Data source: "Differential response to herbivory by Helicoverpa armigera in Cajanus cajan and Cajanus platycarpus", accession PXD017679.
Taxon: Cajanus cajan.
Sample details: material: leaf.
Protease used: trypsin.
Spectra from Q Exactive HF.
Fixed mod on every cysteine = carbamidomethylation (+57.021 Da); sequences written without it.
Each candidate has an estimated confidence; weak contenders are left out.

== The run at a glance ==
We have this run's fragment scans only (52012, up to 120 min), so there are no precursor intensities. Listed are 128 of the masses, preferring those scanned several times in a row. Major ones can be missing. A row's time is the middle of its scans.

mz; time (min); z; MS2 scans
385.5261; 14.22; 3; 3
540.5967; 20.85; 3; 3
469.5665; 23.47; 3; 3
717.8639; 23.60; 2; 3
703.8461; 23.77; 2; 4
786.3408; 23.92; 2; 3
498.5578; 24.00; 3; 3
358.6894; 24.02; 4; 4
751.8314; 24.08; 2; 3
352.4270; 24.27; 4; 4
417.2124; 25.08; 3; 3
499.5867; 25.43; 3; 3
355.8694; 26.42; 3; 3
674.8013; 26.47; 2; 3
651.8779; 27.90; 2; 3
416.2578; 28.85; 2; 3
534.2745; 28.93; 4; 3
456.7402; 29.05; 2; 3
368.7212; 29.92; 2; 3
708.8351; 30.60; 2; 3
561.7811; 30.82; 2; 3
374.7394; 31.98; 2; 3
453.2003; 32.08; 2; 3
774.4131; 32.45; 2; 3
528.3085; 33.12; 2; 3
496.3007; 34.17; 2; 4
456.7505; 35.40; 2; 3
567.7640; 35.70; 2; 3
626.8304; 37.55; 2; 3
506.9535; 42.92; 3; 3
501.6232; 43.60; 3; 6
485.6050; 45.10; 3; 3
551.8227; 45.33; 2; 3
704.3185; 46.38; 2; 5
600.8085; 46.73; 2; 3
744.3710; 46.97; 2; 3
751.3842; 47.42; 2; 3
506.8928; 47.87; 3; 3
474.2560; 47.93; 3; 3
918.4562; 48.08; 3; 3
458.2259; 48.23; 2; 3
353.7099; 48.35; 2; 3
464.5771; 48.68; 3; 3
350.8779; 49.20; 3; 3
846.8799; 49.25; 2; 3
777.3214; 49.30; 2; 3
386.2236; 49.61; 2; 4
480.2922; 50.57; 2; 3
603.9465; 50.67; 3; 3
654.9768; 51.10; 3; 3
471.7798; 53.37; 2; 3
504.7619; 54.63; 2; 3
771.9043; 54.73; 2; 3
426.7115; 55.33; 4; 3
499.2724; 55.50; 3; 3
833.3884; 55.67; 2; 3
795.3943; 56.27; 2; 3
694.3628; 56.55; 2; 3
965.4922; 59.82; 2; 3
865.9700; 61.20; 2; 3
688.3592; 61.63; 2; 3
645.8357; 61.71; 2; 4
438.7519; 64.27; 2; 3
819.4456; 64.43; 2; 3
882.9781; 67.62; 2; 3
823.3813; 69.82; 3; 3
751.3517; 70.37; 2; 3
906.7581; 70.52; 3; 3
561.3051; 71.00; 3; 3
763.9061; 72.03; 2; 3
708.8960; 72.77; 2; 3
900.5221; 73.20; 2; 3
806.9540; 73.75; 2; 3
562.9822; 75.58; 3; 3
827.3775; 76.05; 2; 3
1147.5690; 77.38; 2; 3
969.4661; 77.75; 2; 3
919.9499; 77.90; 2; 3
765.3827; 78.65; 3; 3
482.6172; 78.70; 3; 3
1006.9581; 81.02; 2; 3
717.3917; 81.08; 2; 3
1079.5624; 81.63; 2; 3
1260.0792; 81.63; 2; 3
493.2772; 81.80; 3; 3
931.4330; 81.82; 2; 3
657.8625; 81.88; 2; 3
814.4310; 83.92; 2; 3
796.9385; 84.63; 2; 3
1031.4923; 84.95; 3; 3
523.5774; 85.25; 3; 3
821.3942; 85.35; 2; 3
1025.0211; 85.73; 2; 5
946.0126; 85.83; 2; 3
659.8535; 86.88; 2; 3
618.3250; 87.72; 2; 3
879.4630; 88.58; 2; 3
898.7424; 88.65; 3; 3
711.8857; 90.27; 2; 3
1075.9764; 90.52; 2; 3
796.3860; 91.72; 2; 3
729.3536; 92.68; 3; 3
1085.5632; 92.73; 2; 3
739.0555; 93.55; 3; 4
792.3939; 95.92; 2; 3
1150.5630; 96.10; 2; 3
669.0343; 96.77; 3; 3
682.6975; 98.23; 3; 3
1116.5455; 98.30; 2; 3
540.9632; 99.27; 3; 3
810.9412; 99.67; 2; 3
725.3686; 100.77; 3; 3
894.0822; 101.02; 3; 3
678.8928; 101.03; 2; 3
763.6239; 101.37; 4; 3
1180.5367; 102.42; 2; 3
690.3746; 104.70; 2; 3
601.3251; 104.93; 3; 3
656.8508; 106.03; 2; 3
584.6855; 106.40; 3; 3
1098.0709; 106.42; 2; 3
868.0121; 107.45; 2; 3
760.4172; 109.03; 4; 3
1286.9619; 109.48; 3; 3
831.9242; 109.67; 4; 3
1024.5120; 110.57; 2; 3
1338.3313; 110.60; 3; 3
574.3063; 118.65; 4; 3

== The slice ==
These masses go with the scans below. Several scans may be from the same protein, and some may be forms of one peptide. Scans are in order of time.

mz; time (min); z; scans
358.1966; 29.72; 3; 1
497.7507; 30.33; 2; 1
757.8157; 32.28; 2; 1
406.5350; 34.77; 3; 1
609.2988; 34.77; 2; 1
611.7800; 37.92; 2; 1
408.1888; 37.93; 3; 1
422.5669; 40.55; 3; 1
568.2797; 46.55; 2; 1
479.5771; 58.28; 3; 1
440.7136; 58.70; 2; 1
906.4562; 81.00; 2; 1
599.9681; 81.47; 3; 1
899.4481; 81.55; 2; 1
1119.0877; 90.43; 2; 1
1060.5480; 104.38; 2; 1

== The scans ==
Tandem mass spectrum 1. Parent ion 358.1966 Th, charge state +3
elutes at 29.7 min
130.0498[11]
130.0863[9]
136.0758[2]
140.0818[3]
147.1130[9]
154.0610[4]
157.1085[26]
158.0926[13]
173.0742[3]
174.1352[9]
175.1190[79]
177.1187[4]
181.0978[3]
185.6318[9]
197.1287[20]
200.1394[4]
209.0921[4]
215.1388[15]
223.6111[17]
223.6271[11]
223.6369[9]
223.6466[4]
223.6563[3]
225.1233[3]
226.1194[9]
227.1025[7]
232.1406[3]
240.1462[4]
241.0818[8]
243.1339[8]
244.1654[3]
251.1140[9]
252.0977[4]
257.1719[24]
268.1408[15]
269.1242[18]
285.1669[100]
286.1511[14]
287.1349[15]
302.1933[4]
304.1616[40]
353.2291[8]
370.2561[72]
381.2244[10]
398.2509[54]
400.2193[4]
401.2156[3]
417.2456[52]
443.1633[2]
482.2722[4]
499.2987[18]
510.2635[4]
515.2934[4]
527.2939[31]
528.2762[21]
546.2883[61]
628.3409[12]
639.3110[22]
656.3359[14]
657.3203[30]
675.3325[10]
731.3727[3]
Interpreted peaks: 157.1085 = y1-H2O | 158.0926 = y1-NH3 | 175.1190 = y1 | 215.1388 = internal IE-CO | 225.1233 = internal IE-H2O | 243.1339 = internal IE | 257.1719 = a2 | 268.1408 = b2-NH3 | 285.1669 = b2 | 286.1511 = y2-H2O | 287.1349 = y2-NH3 | 304.1616 = y2 | 370.2561 = a3 | 381.2244 = b3-NH3 | 398.2509 = b3 | 400.2193 = y3-NH3 | 417.2456 = y3 | 499.2987 = a4 | 510.2635 = b4-NH3 | 527.2939 = b4 | 528.2762 = y4-H2O | 546.2883 = y4 | 628.3409 = a5 | 639.3110 = b5-NH3 | 656.3359 = b5 | 657.3203 = y5-H2O | 675.3325 = y5
Interpretation: RQIEELER [99%]

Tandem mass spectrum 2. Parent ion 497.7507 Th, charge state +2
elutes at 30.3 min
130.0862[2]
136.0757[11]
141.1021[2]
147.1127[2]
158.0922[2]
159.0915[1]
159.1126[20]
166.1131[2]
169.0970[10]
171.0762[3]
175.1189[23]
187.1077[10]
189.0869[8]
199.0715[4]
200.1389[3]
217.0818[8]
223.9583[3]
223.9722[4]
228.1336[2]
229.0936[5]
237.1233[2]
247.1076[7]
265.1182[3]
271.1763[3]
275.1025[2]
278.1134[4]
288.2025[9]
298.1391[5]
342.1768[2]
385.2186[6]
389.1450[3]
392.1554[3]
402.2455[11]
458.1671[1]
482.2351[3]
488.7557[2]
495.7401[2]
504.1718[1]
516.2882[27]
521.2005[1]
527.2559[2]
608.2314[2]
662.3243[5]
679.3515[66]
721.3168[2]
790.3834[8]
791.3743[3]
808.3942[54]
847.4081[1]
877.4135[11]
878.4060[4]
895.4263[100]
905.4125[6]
Interpreted peaks: 136.0757 = Imm-Y | 158.0922 = y1-NH3 | 159.1126 = a2 | 169.0970 = b2-H2O | 175.1189 = y1 | 187.1077 = b2 | 189.0869 = internal SE-CO | 199.0715 = internal SE-H2O | 200.1389 = internal NI-CO | 217.0818 = internal SE | 228.1336 = internal NI | 229.0936 = internal NN | 271.1763 = y2-NH3 | 278.1134 = internal YN | 288.2025 = y2 | 298.1391 = b3-H2O | 342.1768 = internal NNI | 385.2186 = y3-NH3 | 392.1554 = internal YNN | 402.2455 = y3 | 516.2882 = y4 | 521.2005 = internal EYNN | 662.3243 = y5-NH3 | 679.3515 = y5 | 790.3834 = y6-H2O | 791.3743 = y6-NH3 | 808.3942 = y6 | 877.4135 = y7-H2O | 878.4060 = y7-NH3 | 895.4263 = y7
Interpretation: VSEYNNIR [99%]

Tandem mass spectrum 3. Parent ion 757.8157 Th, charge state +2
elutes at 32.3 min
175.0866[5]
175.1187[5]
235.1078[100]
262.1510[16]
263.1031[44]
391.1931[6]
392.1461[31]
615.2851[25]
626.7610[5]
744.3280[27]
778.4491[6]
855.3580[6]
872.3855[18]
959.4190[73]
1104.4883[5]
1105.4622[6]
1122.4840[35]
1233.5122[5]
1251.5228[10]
Interpreted peaks: 175.1187 = y1 | 235.1078 = a2 | 262.1510 = y2 | 263.1031 = b2 | 391.1931 = y3 | 392.1461 = b3 | 615.2851 = y5 | 744.3280 = y6 | 855.3580 = y7-NH3 | 872.3855 = y7 | 959.4190 = y8 | 1105.4622 = y9-NH3 | 1122.4840 = y9 | 1233.5122 = y10-H2O | 1251.5228 = y10
Interpretation: DFEYSQESHESR picked at isotope +1 [99%]

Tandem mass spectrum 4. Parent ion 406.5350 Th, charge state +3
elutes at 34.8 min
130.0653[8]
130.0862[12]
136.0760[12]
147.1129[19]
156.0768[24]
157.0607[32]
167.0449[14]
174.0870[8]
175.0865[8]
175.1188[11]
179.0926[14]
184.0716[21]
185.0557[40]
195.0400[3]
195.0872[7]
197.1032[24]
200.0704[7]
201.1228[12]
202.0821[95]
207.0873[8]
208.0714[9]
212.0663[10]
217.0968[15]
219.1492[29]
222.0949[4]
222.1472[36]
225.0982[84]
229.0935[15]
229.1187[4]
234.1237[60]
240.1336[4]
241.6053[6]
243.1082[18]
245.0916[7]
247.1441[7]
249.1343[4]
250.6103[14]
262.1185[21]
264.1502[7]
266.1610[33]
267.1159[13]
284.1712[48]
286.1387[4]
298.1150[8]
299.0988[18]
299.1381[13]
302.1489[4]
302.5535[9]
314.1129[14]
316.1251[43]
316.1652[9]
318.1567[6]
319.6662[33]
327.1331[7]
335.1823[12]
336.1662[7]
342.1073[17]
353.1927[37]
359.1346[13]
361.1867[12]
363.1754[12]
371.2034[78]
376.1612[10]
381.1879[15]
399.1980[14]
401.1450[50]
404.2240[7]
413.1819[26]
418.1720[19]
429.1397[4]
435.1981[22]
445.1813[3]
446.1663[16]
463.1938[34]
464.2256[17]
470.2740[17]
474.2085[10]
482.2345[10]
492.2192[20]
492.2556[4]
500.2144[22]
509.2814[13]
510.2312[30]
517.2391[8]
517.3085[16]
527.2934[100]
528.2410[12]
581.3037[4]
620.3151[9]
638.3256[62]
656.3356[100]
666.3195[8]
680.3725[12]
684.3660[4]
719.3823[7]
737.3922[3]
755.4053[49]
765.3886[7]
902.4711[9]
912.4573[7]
Interpreted peaks: 130.0862 = y1-NH3 | 147.1129 = y1 | 174.0870 = a2 | 184.0716 = b2-H2O | 185.0557 = b2-NH3 | 197.1032 = internal SH-CO | 201.1228 = internal VE-CO | 202.0821 = b2 | 207.0873 = internal SH-H2O | 219.1492 = internal FV-CO | 225.0982 = internal SH | 229.0935 = internal NN | 229.1187 = internal VE | 234.1237 = internal NF-CO | 247.1441 = internal FV | 262.1185 = internal NF | 264.1502 = y5++ | 266.1610 = y2-H2O | 284.1712 = y2 | 286.1387 = internal VEG | 298.1150 = b3-H2O | 299.0988 = b3-NH3 | 316.1251 = b3 | 319.6662 = y6-H2O++ | 353.1927 = y3-H2O | 361.1867 = internal NFV | 371.2034 = y3 | 376.1612 = internal NNF | 381.1879 = internal GVSH | 435.1981 = a4 | 445.1813 = b4-H2O | 446.1663 = b4-NH3 | 463.1938 = b4 | 470.2740 = y4 | 509.2814 = y5-H2O | 527.2934 = y5 | 638.3256 = y6-H2O | 656.3356 = y6 | 737.3922 = y7-H2O | 755.4053 = y7 | 902.4711 = y8
Interpretation: SNNFVEGVSHK [99%]

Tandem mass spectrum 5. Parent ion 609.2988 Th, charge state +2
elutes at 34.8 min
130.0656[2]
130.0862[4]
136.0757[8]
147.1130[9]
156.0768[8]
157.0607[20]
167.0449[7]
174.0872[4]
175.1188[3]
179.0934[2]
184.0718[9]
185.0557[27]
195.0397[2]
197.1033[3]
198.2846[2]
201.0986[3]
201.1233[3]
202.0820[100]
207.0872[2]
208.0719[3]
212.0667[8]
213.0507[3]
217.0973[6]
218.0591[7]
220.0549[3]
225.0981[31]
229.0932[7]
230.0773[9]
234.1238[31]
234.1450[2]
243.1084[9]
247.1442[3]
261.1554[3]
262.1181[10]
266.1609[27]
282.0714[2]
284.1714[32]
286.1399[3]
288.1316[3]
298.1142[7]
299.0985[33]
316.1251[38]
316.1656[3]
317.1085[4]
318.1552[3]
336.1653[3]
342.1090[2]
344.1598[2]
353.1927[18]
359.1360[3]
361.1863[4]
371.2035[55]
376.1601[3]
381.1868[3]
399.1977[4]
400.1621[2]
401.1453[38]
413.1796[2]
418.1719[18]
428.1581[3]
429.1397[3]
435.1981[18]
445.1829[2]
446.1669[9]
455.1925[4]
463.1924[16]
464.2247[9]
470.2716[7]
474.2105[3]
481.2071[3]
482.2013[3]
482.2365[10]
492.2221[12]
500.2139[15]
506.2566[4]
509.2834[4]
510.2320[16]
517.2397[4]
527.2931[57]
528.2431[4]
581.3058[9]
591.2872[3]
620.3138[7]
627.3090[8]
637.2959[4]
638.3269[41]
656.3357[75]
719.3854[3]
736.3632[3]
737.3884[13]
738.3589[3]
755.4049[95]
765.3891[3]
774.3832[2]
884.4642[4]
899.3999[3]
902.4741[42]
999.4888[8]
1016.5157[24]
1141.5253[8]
Same neutral mass as scan 4, at another charge and at about the same time. The peaks in common include scan 4's y1, y2, y3, y4, y5, y6, y7 and y8.
Interpreted peaks: 130.0862 = y1-NH3 | 147.1130 = y1 | 174.0872 = a2 | 184.0718 = b2-H2O | 185.0557 = b2-NH3 | 197.1033 = internal SH-CO | 201.0986 = internal NN-CO | 202.0820 = b2 | 207.0872 = internal SH-H2O | 225.0981 = internal SH | 229.0932 = internal NN | 234.1238 = internal NF-CO | 247.1442 = internal FV | 262.1181 = internal NF | 266.1609 = y2-H2O | 284.1714 = y2 | 286.1399 = internal VEG | 288.1316 = a3 | 298.1142 = b3-H2O | 299.0985 = b3-NH3 | 316.1251 = b3 | 353.1927 = y3-H2O | 361.1863 = internal NFV | 371.2035 = y3 | 376.1601 = internal NNF | 381.1868 = internal GVSH | 435.1981 = a4 | 445.1829 = b4-H2O | 446.1669 = b4-NH3 | 463.1924 = b4 | 470.2716 = y4 | 509.2834 = y5-H2O | 527.2931 = y5 | 638.3269 = y6-H2O | 656.3357 = y6 | 737.3884 = y7-H2O | 755.4049 = y7 | 884.4642 = y8-H2O | 902.4741 = y8 | 999.4888 = y9-NH3 | 1016.5157 = y9
Interpretation: SNNFVEGVSHK [99%]

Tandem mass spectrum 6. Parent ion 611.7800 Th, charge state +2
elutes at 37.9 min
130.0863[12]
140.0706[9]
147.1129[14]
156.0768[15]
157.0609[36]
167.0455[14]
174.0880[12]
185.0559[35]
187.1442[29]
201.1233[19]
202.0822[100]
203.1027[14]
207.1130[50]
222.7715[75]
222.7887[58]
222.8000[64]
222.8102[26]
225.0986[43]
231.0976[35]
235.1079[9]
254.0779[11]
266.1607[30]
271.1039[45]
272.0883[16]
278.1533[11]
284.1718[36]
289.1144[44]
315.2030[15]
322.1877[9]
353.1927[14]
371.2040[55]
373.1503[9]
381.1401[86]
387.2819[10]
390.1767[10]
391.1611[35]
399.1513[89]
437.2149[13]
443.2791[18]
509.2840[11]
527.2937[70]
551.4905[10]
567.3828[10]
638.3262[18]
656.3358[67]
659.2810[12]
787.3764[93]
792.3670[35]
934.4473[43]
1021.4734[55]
Interpreted peaks: 130.0863 = y1-NH3 | 147.1129 = y1 | 174.0880 = a2 | 185.0559 = b2-NH3 | 202.0822 = b2 | 207.1130 = internal SF-CO | 225.0986 = internal SH | 235.1079 = internal SF | 266.1607 = y2-H2O | 271.1039 = b3-H2O | 272.0883 = b3-NH3 | 284.1718 = y2 | 289.1144 = b3 | 353.1927 = y3-H2O | 371.2040 = y3 | 509.2840 = y5-H2O | 527.2937 = y5 | 638.3262 = y6-H2O | 656.3358 = y6 | 787.3764 = y7 | 934.4473 = y8 | 1021.4734 = y9
Interpretation: SNSFMEGVSHK [99%]

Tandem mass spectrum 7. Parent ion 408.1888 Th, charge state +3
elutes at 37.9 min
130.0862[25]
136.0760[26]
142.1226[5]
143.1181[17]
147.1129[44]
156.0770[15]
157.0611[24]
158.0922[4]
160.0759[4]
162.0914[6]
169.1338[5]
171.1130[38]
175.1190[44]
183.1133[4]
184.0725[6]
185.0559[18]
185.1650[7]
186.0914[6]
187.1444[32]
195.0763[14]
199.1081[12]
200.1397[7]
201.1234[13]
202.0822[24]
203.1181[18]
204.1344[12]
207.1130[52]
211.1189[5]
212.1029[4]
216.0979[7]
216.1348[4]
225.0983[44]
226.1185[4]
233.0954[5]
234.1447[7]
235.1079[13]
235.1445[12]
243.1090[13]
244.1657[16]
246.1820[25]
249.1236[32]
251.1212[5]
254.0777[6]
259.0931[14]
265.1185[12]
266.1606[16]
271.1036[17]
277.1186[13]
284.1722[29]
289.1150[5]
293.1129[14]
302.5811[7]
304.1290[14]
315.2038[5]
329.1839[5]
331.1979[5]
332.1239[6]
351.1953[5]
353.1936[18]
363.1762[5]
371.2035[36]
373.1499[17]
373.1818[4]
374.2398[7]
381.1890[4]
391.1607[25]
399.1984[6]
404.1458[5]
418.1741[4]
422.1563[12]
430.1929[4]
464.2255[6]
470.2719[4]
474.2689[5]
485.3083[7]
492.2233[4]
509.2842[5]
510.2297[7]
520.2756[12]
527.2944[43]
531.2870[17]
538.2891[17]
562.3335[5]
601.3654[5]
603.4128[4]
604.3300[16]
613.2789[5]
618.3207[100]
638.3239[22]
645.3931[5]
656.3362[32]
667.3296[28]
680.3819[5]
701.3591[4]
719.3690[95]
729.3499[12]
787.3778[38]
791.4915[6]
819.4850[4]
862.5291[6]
The same neutral mass as scan 6, at another charge and at about the same time. The peaks in common include scan 6's b2, b3, y1, y2, y3, y5, y6 and y7.
Interpreted peaks: 130.0862 = y1-NH3 | 147.1129 = y1 | 184.0725 = b2-H2O | 185.0559 = b2-NH3 | 202.0822 = b2 | 266.1606 = y2-H2O | 271.1036 = b3-H2O | 284.1722 = y2 | 289.1150 = b3 | 353.1936 = y3-H2O | 371.2035 = y3 | 381.1890 = internal GVSH | 418.1741 = b4-H2O | 470.2719 = y4 | 509.2842 = y5-H2O | 527.2944 = y5 | 638.3239 = y6-H2O | 656.3362 = y6 | 787.3778 = y7
Interpretation: SNSFMEGVSHK [99%]

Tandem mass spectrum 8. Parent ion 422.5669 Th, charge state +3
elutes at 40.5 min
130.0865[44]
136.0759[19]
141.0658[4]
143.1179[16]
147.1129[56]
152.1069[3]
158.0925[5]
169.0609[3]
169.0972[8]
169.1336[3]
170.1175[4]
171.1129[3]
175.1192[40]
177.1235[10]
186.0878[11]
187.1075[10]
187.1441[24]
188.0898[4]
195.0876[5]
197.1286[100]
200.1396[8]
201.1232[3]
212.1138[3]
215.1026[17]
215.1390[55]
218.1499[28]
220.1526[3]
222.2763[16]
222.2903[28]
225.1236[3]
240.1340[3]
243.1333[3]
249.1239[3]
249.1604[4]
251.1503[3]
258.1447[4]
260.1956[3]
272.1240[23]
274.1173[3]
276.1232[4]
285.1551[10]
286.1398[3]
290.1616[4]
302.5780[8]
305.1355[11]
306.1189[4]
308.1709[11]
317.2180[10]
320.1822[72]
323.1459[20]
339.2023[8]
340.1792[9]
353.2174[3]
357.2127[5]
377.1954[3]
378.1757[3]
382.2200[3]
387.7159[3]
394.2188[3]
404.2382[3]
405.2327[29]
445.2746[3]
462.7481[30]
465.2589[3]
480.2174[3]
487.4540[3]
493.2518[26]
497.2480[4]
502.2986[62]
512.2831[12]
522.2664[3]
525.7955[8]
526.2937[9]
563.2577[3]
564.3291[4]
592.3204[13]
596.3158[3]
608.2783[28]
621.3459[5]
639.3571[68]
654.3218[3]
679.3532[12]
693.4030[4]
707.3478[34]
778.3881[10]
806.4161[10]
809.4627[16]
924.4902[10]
Interpreted peaks: 130.0865 = y1-NH3 | 143.1179 = internal GI-CO | 147.1129 = y1 | 158.0925 = internal GQ-CO | 171.1129 = internal GI | 186.0878 = internal GQ | 187.1075 = internal VD-CO | 195.0876 = internal HG | 200.1396 = y2-H2O | 201.1232 = y2-NH3 | 215.1026 = internal VD | 215.1390 = a2 | 218.1499 = y2 | 225.1236 = b2-H2O | 243.1333 = b2 | 251.1503 = internal IH | 272.1240 = internal VDG | 285.1551 = internal GQV | 286.1398 = internal DGI | 308.1709 = internal GIH | 317.2180 = y3 | 320.1822 = y6++ | 323.1459 = internal HGQ | 405.2327 = y8++ | 445.2746 = y4 | 462.7481 = y9++ | 502.2986 = y5 | 512.2831 = y10++ | 639.3571 = y6 | 809.4627 = y8 | 924.4902 = y9
Interpretation: EIVDGIHGQVAK [99%]

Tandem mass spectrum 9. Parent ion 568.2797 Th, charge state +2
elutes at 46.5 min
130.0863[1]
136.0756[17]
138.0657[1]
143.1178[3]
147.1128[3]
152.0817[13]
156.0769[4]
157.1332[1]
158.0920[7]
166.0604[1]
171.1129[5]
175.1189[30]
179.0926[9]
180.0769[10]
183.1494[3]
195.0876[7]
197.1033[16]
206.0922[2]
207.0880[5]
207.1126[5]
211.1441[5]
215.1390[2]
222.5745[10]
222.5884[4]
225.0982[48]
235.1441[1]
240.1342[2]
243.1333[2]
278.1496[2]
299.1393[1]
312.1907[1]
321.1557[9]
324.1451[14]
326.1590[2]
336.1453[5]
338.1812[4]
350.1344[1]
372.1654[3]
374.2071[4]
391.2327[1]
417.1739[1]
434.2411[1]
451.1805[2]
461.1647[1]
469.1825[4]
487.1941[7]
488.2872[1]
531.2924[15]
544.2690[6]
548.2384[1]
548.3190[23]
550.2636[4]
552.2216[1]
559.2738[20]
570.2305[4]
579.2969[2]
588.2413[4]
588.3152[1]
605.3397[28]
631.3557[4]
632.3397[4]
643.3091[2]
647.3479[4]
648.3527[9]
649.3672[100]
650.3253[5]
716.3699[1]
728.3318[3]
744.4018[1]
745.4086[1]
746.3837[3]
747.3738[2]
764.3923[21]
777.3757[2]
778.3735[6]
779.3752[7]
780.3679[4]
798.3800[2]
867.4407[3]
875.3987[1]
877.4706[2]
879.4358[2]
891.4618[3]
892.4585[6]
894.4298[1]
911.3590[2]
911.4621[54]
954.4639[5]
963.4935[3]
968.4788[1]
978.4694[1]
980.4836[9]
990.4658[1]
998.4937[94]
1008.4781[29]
Interpreted peaks: 136.0756 = Imm-Y | 158.0920 = y1-NH3 | 175.1189 = y1 | 183.1494 = internal PL-CO | 197.1033 = a2 | 207.0880 = b2-H2O | 211.1441 = internal PL | 225.0982 = b2 | 312.1907 = internal TPL | 321.1557 = y2-NH3 | 338.1812 = y2 | 350.1344 = internal SFD | 372.1654 = b3 | 374.2071 = internal PLY | 434.2411 = y3-NH3 | 451.1805 = internal SFDT | 469.1825 = b4-H2O | 487.1941 = b4 | 531.2924 = y4-NH3 | 548.3190 = y4 | 559.2738 = p-H2O++ | 570.2305 = b5-H2O | 588.2413 = b5 | 631.3557 = y5-H2O | 632.3397 = y5-NH3 | 649.3672 = y5 | 746.3837 = y6-H2O | 747.3738 = y6-NH3 | 764.3923 = y6 | 780.3679 = b7-H2O | 798.3800 = b7 | 894.4298 = y7-NH3 | 911.4621 = y7 | 980.4836 = y8-H2O | 998.4937 = y8
Interpretation: HSFDTPLYR [99%]

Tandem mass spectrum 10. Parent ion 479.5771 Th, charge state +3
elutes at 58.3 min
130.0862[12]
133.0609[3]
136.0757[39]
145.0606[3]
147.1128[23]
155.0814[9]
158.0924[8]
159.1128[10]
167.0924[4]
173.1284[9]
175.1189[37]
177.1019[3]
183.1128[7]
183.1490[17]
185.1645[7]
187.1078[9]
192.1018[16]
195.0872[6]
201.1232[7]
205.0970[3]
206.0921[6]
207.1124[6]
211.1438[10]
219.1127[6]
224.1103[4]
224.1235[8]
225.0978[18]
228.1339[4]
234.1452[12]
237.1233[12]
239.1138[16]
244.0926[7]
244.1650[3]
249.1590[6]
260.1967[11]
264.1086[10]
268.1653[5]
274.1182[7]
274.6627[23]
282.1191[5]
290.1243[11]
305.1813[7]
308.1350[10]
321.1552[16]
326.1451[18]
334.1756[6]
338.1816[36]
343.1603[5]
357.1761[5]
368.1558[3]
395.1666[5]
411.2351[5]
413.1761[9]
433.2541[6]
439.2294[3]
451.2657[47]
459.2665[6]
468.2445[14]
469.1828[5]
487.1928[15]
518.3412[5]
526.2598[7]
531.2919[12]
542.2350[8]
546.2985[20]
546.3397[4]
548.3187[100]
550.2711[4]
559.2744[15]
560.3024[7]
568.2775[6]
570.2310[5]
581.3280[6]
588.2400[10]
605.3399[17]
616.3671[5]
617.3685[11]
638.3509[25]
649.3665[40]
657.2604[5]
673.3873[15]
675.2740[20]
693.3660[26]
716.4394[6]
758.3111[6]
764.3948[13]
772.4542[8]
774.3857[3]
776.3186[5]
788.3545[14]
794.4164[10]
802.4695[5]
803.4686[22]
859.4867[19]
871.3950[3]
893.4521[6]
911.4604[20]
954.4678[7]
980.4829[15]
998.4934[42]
Relative to scan 9, the neutral mass is about 301.16 Da heavier. Recurring here: that scan's y1, y2, y4, y5, y6, y7 and y8. Shifted by that mass: scan 9's b2 to 526.2598 (b5 here), b4 to 788.3545 (b7 here).
Interpreted peaks: 136.0757 = Imm-Y | 158.0924 = y1-NH3 | 173.1284 = a2 | 175.1189 = y1 | 183.1128 = b2-H2O | 183.1490 = internal PL-CO | 201.1232 = b2 | 211.1438 = internal PL | 225.0978 = internal HS | 239.1138 = internal TH | 274.6627 = y4++ | 308.1350 = internal STH-H2O | 321.1552 = y2-NH3 | 326.1451 = internal STH | 338.1816 = y2 | 411.2351 = a4 | 413.1761 = internal STHS | 433.2541 = y3-H2O | 439.2294 = b4 | 451.2657 = y3 | 487.1928 = internal HSFD | 526.2598 = b5 | 531.2919 = y4-NH3 | 548.3187 = y4 | 550.2711 = b10++ | 559.2744 = y9-H2O++ | 568.2775 = y9++ | 649.3665 = y5 | 764.3948 = y6 | 788.3545 = b7 | 871.3950 = b8-H2O | 893.4521 = y7-H2O | 911.4604 = y7 | 980.4829 = y8-H2O | 998.4934 = y8
Interpretation: ISTHSFDTPLYR [99%]
Further peaks fit a co-eluting peptide: VSVLNDALK [z=2] - 147.1128 = y1 | 187.1078 = b2 | 260.1967 = y2 | 560.3024 = y5 | 673.3873 = y6 | 772.4542 = y7 | 859.4867 = y8

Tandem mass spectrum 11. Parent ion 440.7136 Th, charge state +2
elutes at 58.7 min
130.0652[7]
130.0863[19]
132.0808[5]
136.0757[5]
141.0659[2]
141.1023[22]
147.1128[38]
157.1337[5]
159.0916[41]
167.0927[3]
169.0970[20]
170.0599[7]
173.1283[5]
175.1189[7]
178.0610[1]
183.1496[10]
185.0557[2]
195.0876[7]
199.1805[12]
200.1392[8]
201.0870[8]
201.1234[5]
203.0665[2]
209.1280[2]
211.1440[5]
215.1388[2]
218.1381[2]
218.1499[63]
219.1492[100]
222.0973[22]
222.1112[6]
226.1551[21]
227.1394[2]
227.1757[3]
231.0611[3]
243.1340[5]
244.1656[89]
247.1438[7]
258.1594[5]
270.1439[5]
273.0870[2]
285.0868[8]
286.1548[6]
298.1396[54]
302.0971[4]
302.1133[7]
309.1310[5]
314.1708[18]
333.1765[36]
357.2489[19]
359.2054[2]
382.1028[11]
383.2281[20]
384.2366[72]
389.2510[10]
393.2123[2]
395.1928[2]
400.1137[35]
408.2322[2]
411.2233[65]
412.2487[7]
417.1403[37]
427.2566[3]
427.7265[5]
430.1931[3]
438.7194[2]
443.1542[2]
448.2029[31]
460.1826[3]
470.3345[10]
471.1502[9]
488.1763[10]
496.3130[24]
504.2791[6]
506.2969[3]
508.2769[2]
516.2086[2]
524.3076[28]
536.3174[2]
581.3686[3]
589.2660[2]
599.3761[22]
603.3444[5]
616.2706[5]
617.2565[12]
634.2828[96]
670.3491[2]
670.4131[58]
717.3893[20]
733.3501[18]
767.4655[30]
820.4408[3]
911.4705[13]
Interpreted peaks: 130.0863 = y1-NH3 | 147.1128 = y1 | 159.0916 = Imm-W | 200.1392 = y2-H2O | 201.1234 = y2-NH3 | 218.1499 = y2 | 219.1492 = a2 | 247.1438 = b2 | 302.0971 = internal DDA | 309.1310 = y5-NH3++ | 333.1765 = y3 | 417.1403 = internal WDD | 430.1931 = y4-H2O | 448.2029 = y4 | 488.1763 = internal WDDA | 516.2086 = internal VWDD | 616.2706 = y5-H2O | 617.2565 = y5-NH3 | 634.2828 = y5 | 733.3501 = y6
Interpretation: FVWDDAK [99%]

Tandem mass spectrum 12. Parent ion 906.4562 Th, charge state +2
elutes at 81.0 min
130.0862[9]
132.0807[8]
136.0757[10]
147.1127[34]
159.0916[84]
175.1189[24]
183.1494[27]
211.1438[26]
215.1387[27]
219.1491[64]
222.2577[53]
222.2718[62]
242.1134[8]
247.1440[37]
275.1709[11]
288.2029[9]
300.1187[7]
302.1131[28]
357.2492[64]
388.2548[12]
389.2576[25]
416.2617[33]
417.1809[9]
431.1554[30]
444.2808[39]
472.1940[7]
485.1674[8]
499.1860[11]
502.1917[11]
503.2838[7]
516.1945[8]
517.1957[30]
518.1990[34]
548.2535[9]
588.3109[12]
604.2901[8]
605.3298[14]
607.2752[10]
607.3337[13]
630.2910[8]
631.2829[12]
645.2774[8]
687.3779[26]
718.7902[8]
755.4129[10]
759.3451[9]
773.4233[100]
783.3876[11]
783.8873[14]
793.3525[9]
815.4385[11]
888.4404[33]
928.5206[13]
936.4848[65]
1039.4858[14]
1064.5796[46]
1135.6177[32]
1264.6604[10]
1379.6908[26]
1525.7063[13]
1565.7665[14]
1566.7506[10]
Interpreted peaks: 130.0862 = y1-NH3 | 136.0757 = Imm-Y | 147.1127 = y1 | 159.0916 = Imm-W | 183.1494 = internal PL-CO | 211.1438 = internal PL | 219.1491 = a2 | 247.1440 = b2 | 302.1131 = internal WD | 357.2492 = y3 | 417.1809 = internal PTMS | 431.1554 = internal WDE | 444.2808 = y4 | 502.1917 = internal WDEA | 548.2535 = b4 | 755.4129 = y7-H2O | 773.4233 = y7 | 783.3876 = y13++ | 783.8873 = y13++ iso1 | 936.4848 = y8 | 1039.4858 = b8 | 1064.5796 = y9 | 1135.6177 = y10 | 1264.6604 = y11 | 1379.6908 = y12 | 1565.7665 = y13
Interpretation: FVWDEAKYPTMSPLK [99%]

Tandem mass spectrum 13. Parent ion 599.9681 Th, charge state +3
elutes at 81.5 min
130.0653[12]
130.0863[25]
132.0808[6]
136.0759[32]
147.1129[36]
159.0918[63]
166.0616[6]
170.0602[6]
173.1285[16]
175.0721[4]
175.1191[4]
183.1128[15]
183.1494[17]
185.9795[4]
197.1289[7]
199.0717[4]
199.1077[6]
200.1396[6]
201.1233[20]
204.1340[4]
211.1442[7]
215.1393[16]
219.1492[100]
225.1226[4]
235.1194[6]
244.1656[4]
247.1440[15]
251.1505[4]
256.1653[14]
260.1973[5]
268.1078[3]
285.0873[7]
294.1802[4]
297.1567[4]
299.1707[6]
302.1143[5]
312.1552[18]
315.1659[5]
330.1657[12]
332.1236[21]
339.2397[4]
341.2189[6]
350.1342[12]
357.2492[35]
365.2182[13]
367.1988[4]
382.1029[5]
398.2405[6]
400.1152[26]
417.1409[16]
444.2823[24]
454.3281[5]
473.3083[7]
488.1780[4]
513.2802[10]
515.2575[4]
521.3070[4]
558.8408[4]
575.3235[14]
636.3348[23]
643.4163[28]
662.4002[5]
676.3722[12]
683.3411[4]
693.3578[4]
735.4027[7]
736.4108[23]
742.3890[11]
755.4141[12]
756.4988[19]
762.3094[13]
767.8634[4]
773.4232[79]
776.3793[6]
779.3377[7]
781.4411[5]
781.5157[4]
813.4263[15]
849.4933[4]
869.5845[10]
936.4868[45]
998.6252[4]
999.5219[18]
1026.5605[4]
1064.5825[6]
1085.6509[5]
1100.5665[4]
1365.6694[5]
Against scan 11, this peptide measures about 917.47 Da heavier. The peaks in common include scan 11's b2 and y1. Moved by the same mass: that scan's y4 to 1365.6694 (y12 here).
Interpreted peaks: 130.0863 = y1-NH3 | 136.0759 = Imm-Y | 147.1129 = y1 | 159.0918 = Imm-W | 183.1494 = internal PL-CO | 199.1077 = internal PT | 200.1396 = internal AK | 211.1442 = internal PL | 219.1492 = a2 | 247.1440 = b2 | 260.1973 = y2 | 302.1143 = internal WD | 315.1659 = internal DAK | 339.2397 = y3-H2O | 357.2492 = y3 | 417.1409 = internal WDD | 444.2823 = y4 | 488.1780 = internal WDDA | 575.3235 = y5 | 676.3722 = y6 | 683.3411 = y12++ | 755.4141 = y7-H2O | 767.8634 = y13-NH3++ | 773.4232 = y7 | 776.3793 = y13++ | 936.4868 = y8 | 1064.5825 = y9 | 1365.6694 = y12
Interpretation: FVWDDAKYPTMSPLK [99%]

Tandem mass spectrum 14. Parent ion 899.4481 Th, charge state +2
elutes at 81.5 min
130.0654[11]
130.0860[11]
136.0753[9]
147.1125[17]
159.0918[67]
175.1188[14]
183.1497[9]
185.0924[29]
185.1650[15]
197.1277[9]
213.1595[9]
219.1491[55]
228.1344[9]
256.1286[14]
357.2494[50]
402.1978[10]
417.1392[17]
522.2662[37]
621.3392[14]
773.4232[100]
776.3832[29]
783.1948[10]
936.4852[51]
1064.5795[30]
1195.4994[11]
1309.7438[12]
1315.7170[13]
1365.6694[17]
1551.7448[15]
The same neutral mass as scan 13, in a different charge state and at about the same time. Recurring here: that scan's y1, y3, y7, y8, y9, y12 and y13++.
Interpreted peaks: 130.0860 = y1-NH3 | 136.0753 = Imm-Y | 147.1125 = y1 | 159.0918 = Imm-W | 185.0924 = internal SP | 219.1491 = a2 | 357.2494 = y3 | 417.1392 = internal WDD | 773.4232 = y7 | 776.3832 = y13++ | 936.4852 = y8 | 1064.5795 = y9 | 1365.6694 = y12 | 1551.7448 = y13
Interpretation: FVWDDAKYPTMSPLK [99%]

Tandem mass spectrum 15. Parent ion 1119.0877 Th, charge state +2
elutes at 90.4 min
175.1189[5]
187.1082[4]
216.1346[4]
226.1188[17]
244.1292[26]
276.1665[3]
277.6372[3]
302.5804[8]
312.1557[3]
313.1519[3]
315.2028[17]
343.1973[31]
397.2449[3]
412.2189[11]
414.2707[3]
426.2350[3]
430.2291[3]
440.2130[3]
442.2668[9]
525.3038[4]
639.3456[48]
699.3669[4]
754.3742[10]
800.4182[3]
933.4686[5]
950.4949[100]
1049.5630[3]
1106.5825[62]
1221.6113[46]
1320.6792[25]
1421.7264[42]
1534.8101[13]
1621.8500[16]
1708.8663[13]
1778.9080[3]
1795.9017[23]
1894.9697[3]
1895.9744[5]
Interpreted peaks: 175.1189 = y1 | 187.1082 = b2 | 216.1346 = a3 | 226.1188 = b3-H2O | 244.1292 = b3 | 276.1665 = y2 | 312.1557 = internal PVD | 315.2028 = a4 | 343.1973 = b4 | 414.2707 = a5 | 442.2668 = b5 | 639.3456 = y5 | 754.3742 = y6 | 933.4686 = y8-NH3 | 950.4949 = y8 | 1049.5630 = y9 | 1106.5825 = y10 | 1221.6113 = y11 | 1320.6792 = y12 | 1421.7264 = y13 | 1534.8101 = y14 | 1621.8500 = y15 | 1708.8663 = y16 | 1795.9017 = y17 | 1894.9697 = y18 | 1895.9744 = y18 iso1
Interpretation: VSGVVSSSLTVDGVPVDSYLTR [99%]

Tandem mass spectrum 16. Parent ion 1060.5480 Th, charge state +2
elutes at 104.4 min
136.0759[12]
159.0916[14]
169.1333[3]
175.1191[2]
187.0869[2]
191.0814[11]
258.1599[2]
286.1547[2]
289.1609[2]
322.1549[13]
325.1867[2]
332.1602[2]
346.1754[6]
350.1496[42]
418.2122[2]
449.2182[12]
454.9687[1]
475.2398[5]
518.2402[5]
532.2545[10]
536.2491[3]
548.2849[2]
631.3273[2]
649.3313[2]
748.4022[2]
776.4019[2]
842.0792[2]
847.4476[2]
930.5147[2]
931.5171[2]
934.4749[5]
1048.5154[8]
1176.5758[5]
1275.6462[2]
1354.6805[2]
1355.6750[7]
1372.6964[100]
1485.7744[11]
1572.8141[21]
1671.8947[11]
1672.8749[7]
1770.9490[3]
Interpreted peaks: 136.0759 = Imm-Y | 159.0916 = Imm-W | 175.1191 = y1 | 258.1599 = internal WV-CO | 286.1547 = internal WV | 289.1609 = y2 | 322.1549 = a2 | 325.1867 = internal PVQ | 350.1496 = b2 | 449.2182 = b3 | 475.2398 = y3 | 548.2849 = b4 | 748.4022 = b6 | 776.4019 = y6 | 847.4476 = y7 | 934.4749 = y8 | 1048.5154 = y9 | 1176.5758 = y10 | 1275.6462 = y11 | 1354.6805 = y12-H2O | 1355.6750 = y12-NH3 | 1372.6964 = y12 | 1485.7744 = y13 | 1572.8141 = y14 | 1671.8947 = y15 | 1770.9490 = y16
Interpretation: YWVVSLPVQNSASTLWNR [99%]

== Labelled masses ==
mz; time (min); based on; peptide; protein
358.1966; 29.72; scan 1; RQIEELER; V-type proton ATPase subunit C (A0A151T947)
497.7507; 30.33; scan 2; VSEYNNIR; V-type proton ATPase subunit C (A0A151T947)
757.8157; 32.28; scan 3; DFEYSQESHESR picked at isotope +1; a variant or close relative of V-type proton ATPase subunit C (A0A151T947)
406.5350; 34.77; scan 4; SNNFVEGVSHK; V-type proton ATPase subunit C (A0A151T947)
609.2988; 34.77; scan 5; SNNFVEGVSHK; V-type proton ATPase subunit C (A0A151T947)
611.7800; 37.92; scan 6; SNSFMEGVSHK; a variant or close relative of V-type proton ATPase subunit C (A0A151T947)
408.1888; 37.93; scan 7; SNSFMEGVSHK; a variant or close relative of V-type proton ATPase subunit C (A0A151T947)
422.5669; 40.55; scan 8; EIVDGIHGQVAK; a variant or close relative of V-type proton ATPase subunit C (A0A151T947)
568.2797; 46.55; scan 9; HSFDTPLYR; V-type proton ATPase subunit C (A0A151T947)
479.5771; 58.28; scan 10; ISTHSFDTPLYR; V-type proton ATPase subunit C (A0A151T947)
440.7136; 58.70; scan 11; FVWDDAK; V-type proton ATPase subunit C (A0A151T947)
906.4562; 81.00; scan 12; FVWDEAKYPTMSPLK; a variant or close relative of V-type proton ATPase subunit C (A0A151T947)
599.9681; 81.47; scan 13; FVWDDAKYPTMSPLK; V-type proton ATPase subunit C (A0A151T947)
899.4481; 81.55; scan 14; FVWDDAKYPTMSPLK; V-type proton ATPase subunit C (A0A151T947)
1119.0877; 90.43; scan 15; VSGVVSSSLTVDGVPVDSYLTR; a variant or close relative of V-type proton ATPase subunit C (A0A151T947)
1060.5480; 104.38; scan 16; YWVVSLPVQNSASTLWNR; a variant or close relative of V-type proton ATPase subunit C (A0A151T947)

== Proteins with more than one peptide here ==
- Scans 1, 2, 3, 4, 5, 6, 7, 8, 9, 10, 11, 12, 13, 14, 15 and 16: 13 peptides of V-type proton ATPase subunit C (KK1_018146, A0A151T947) or of its close relatives.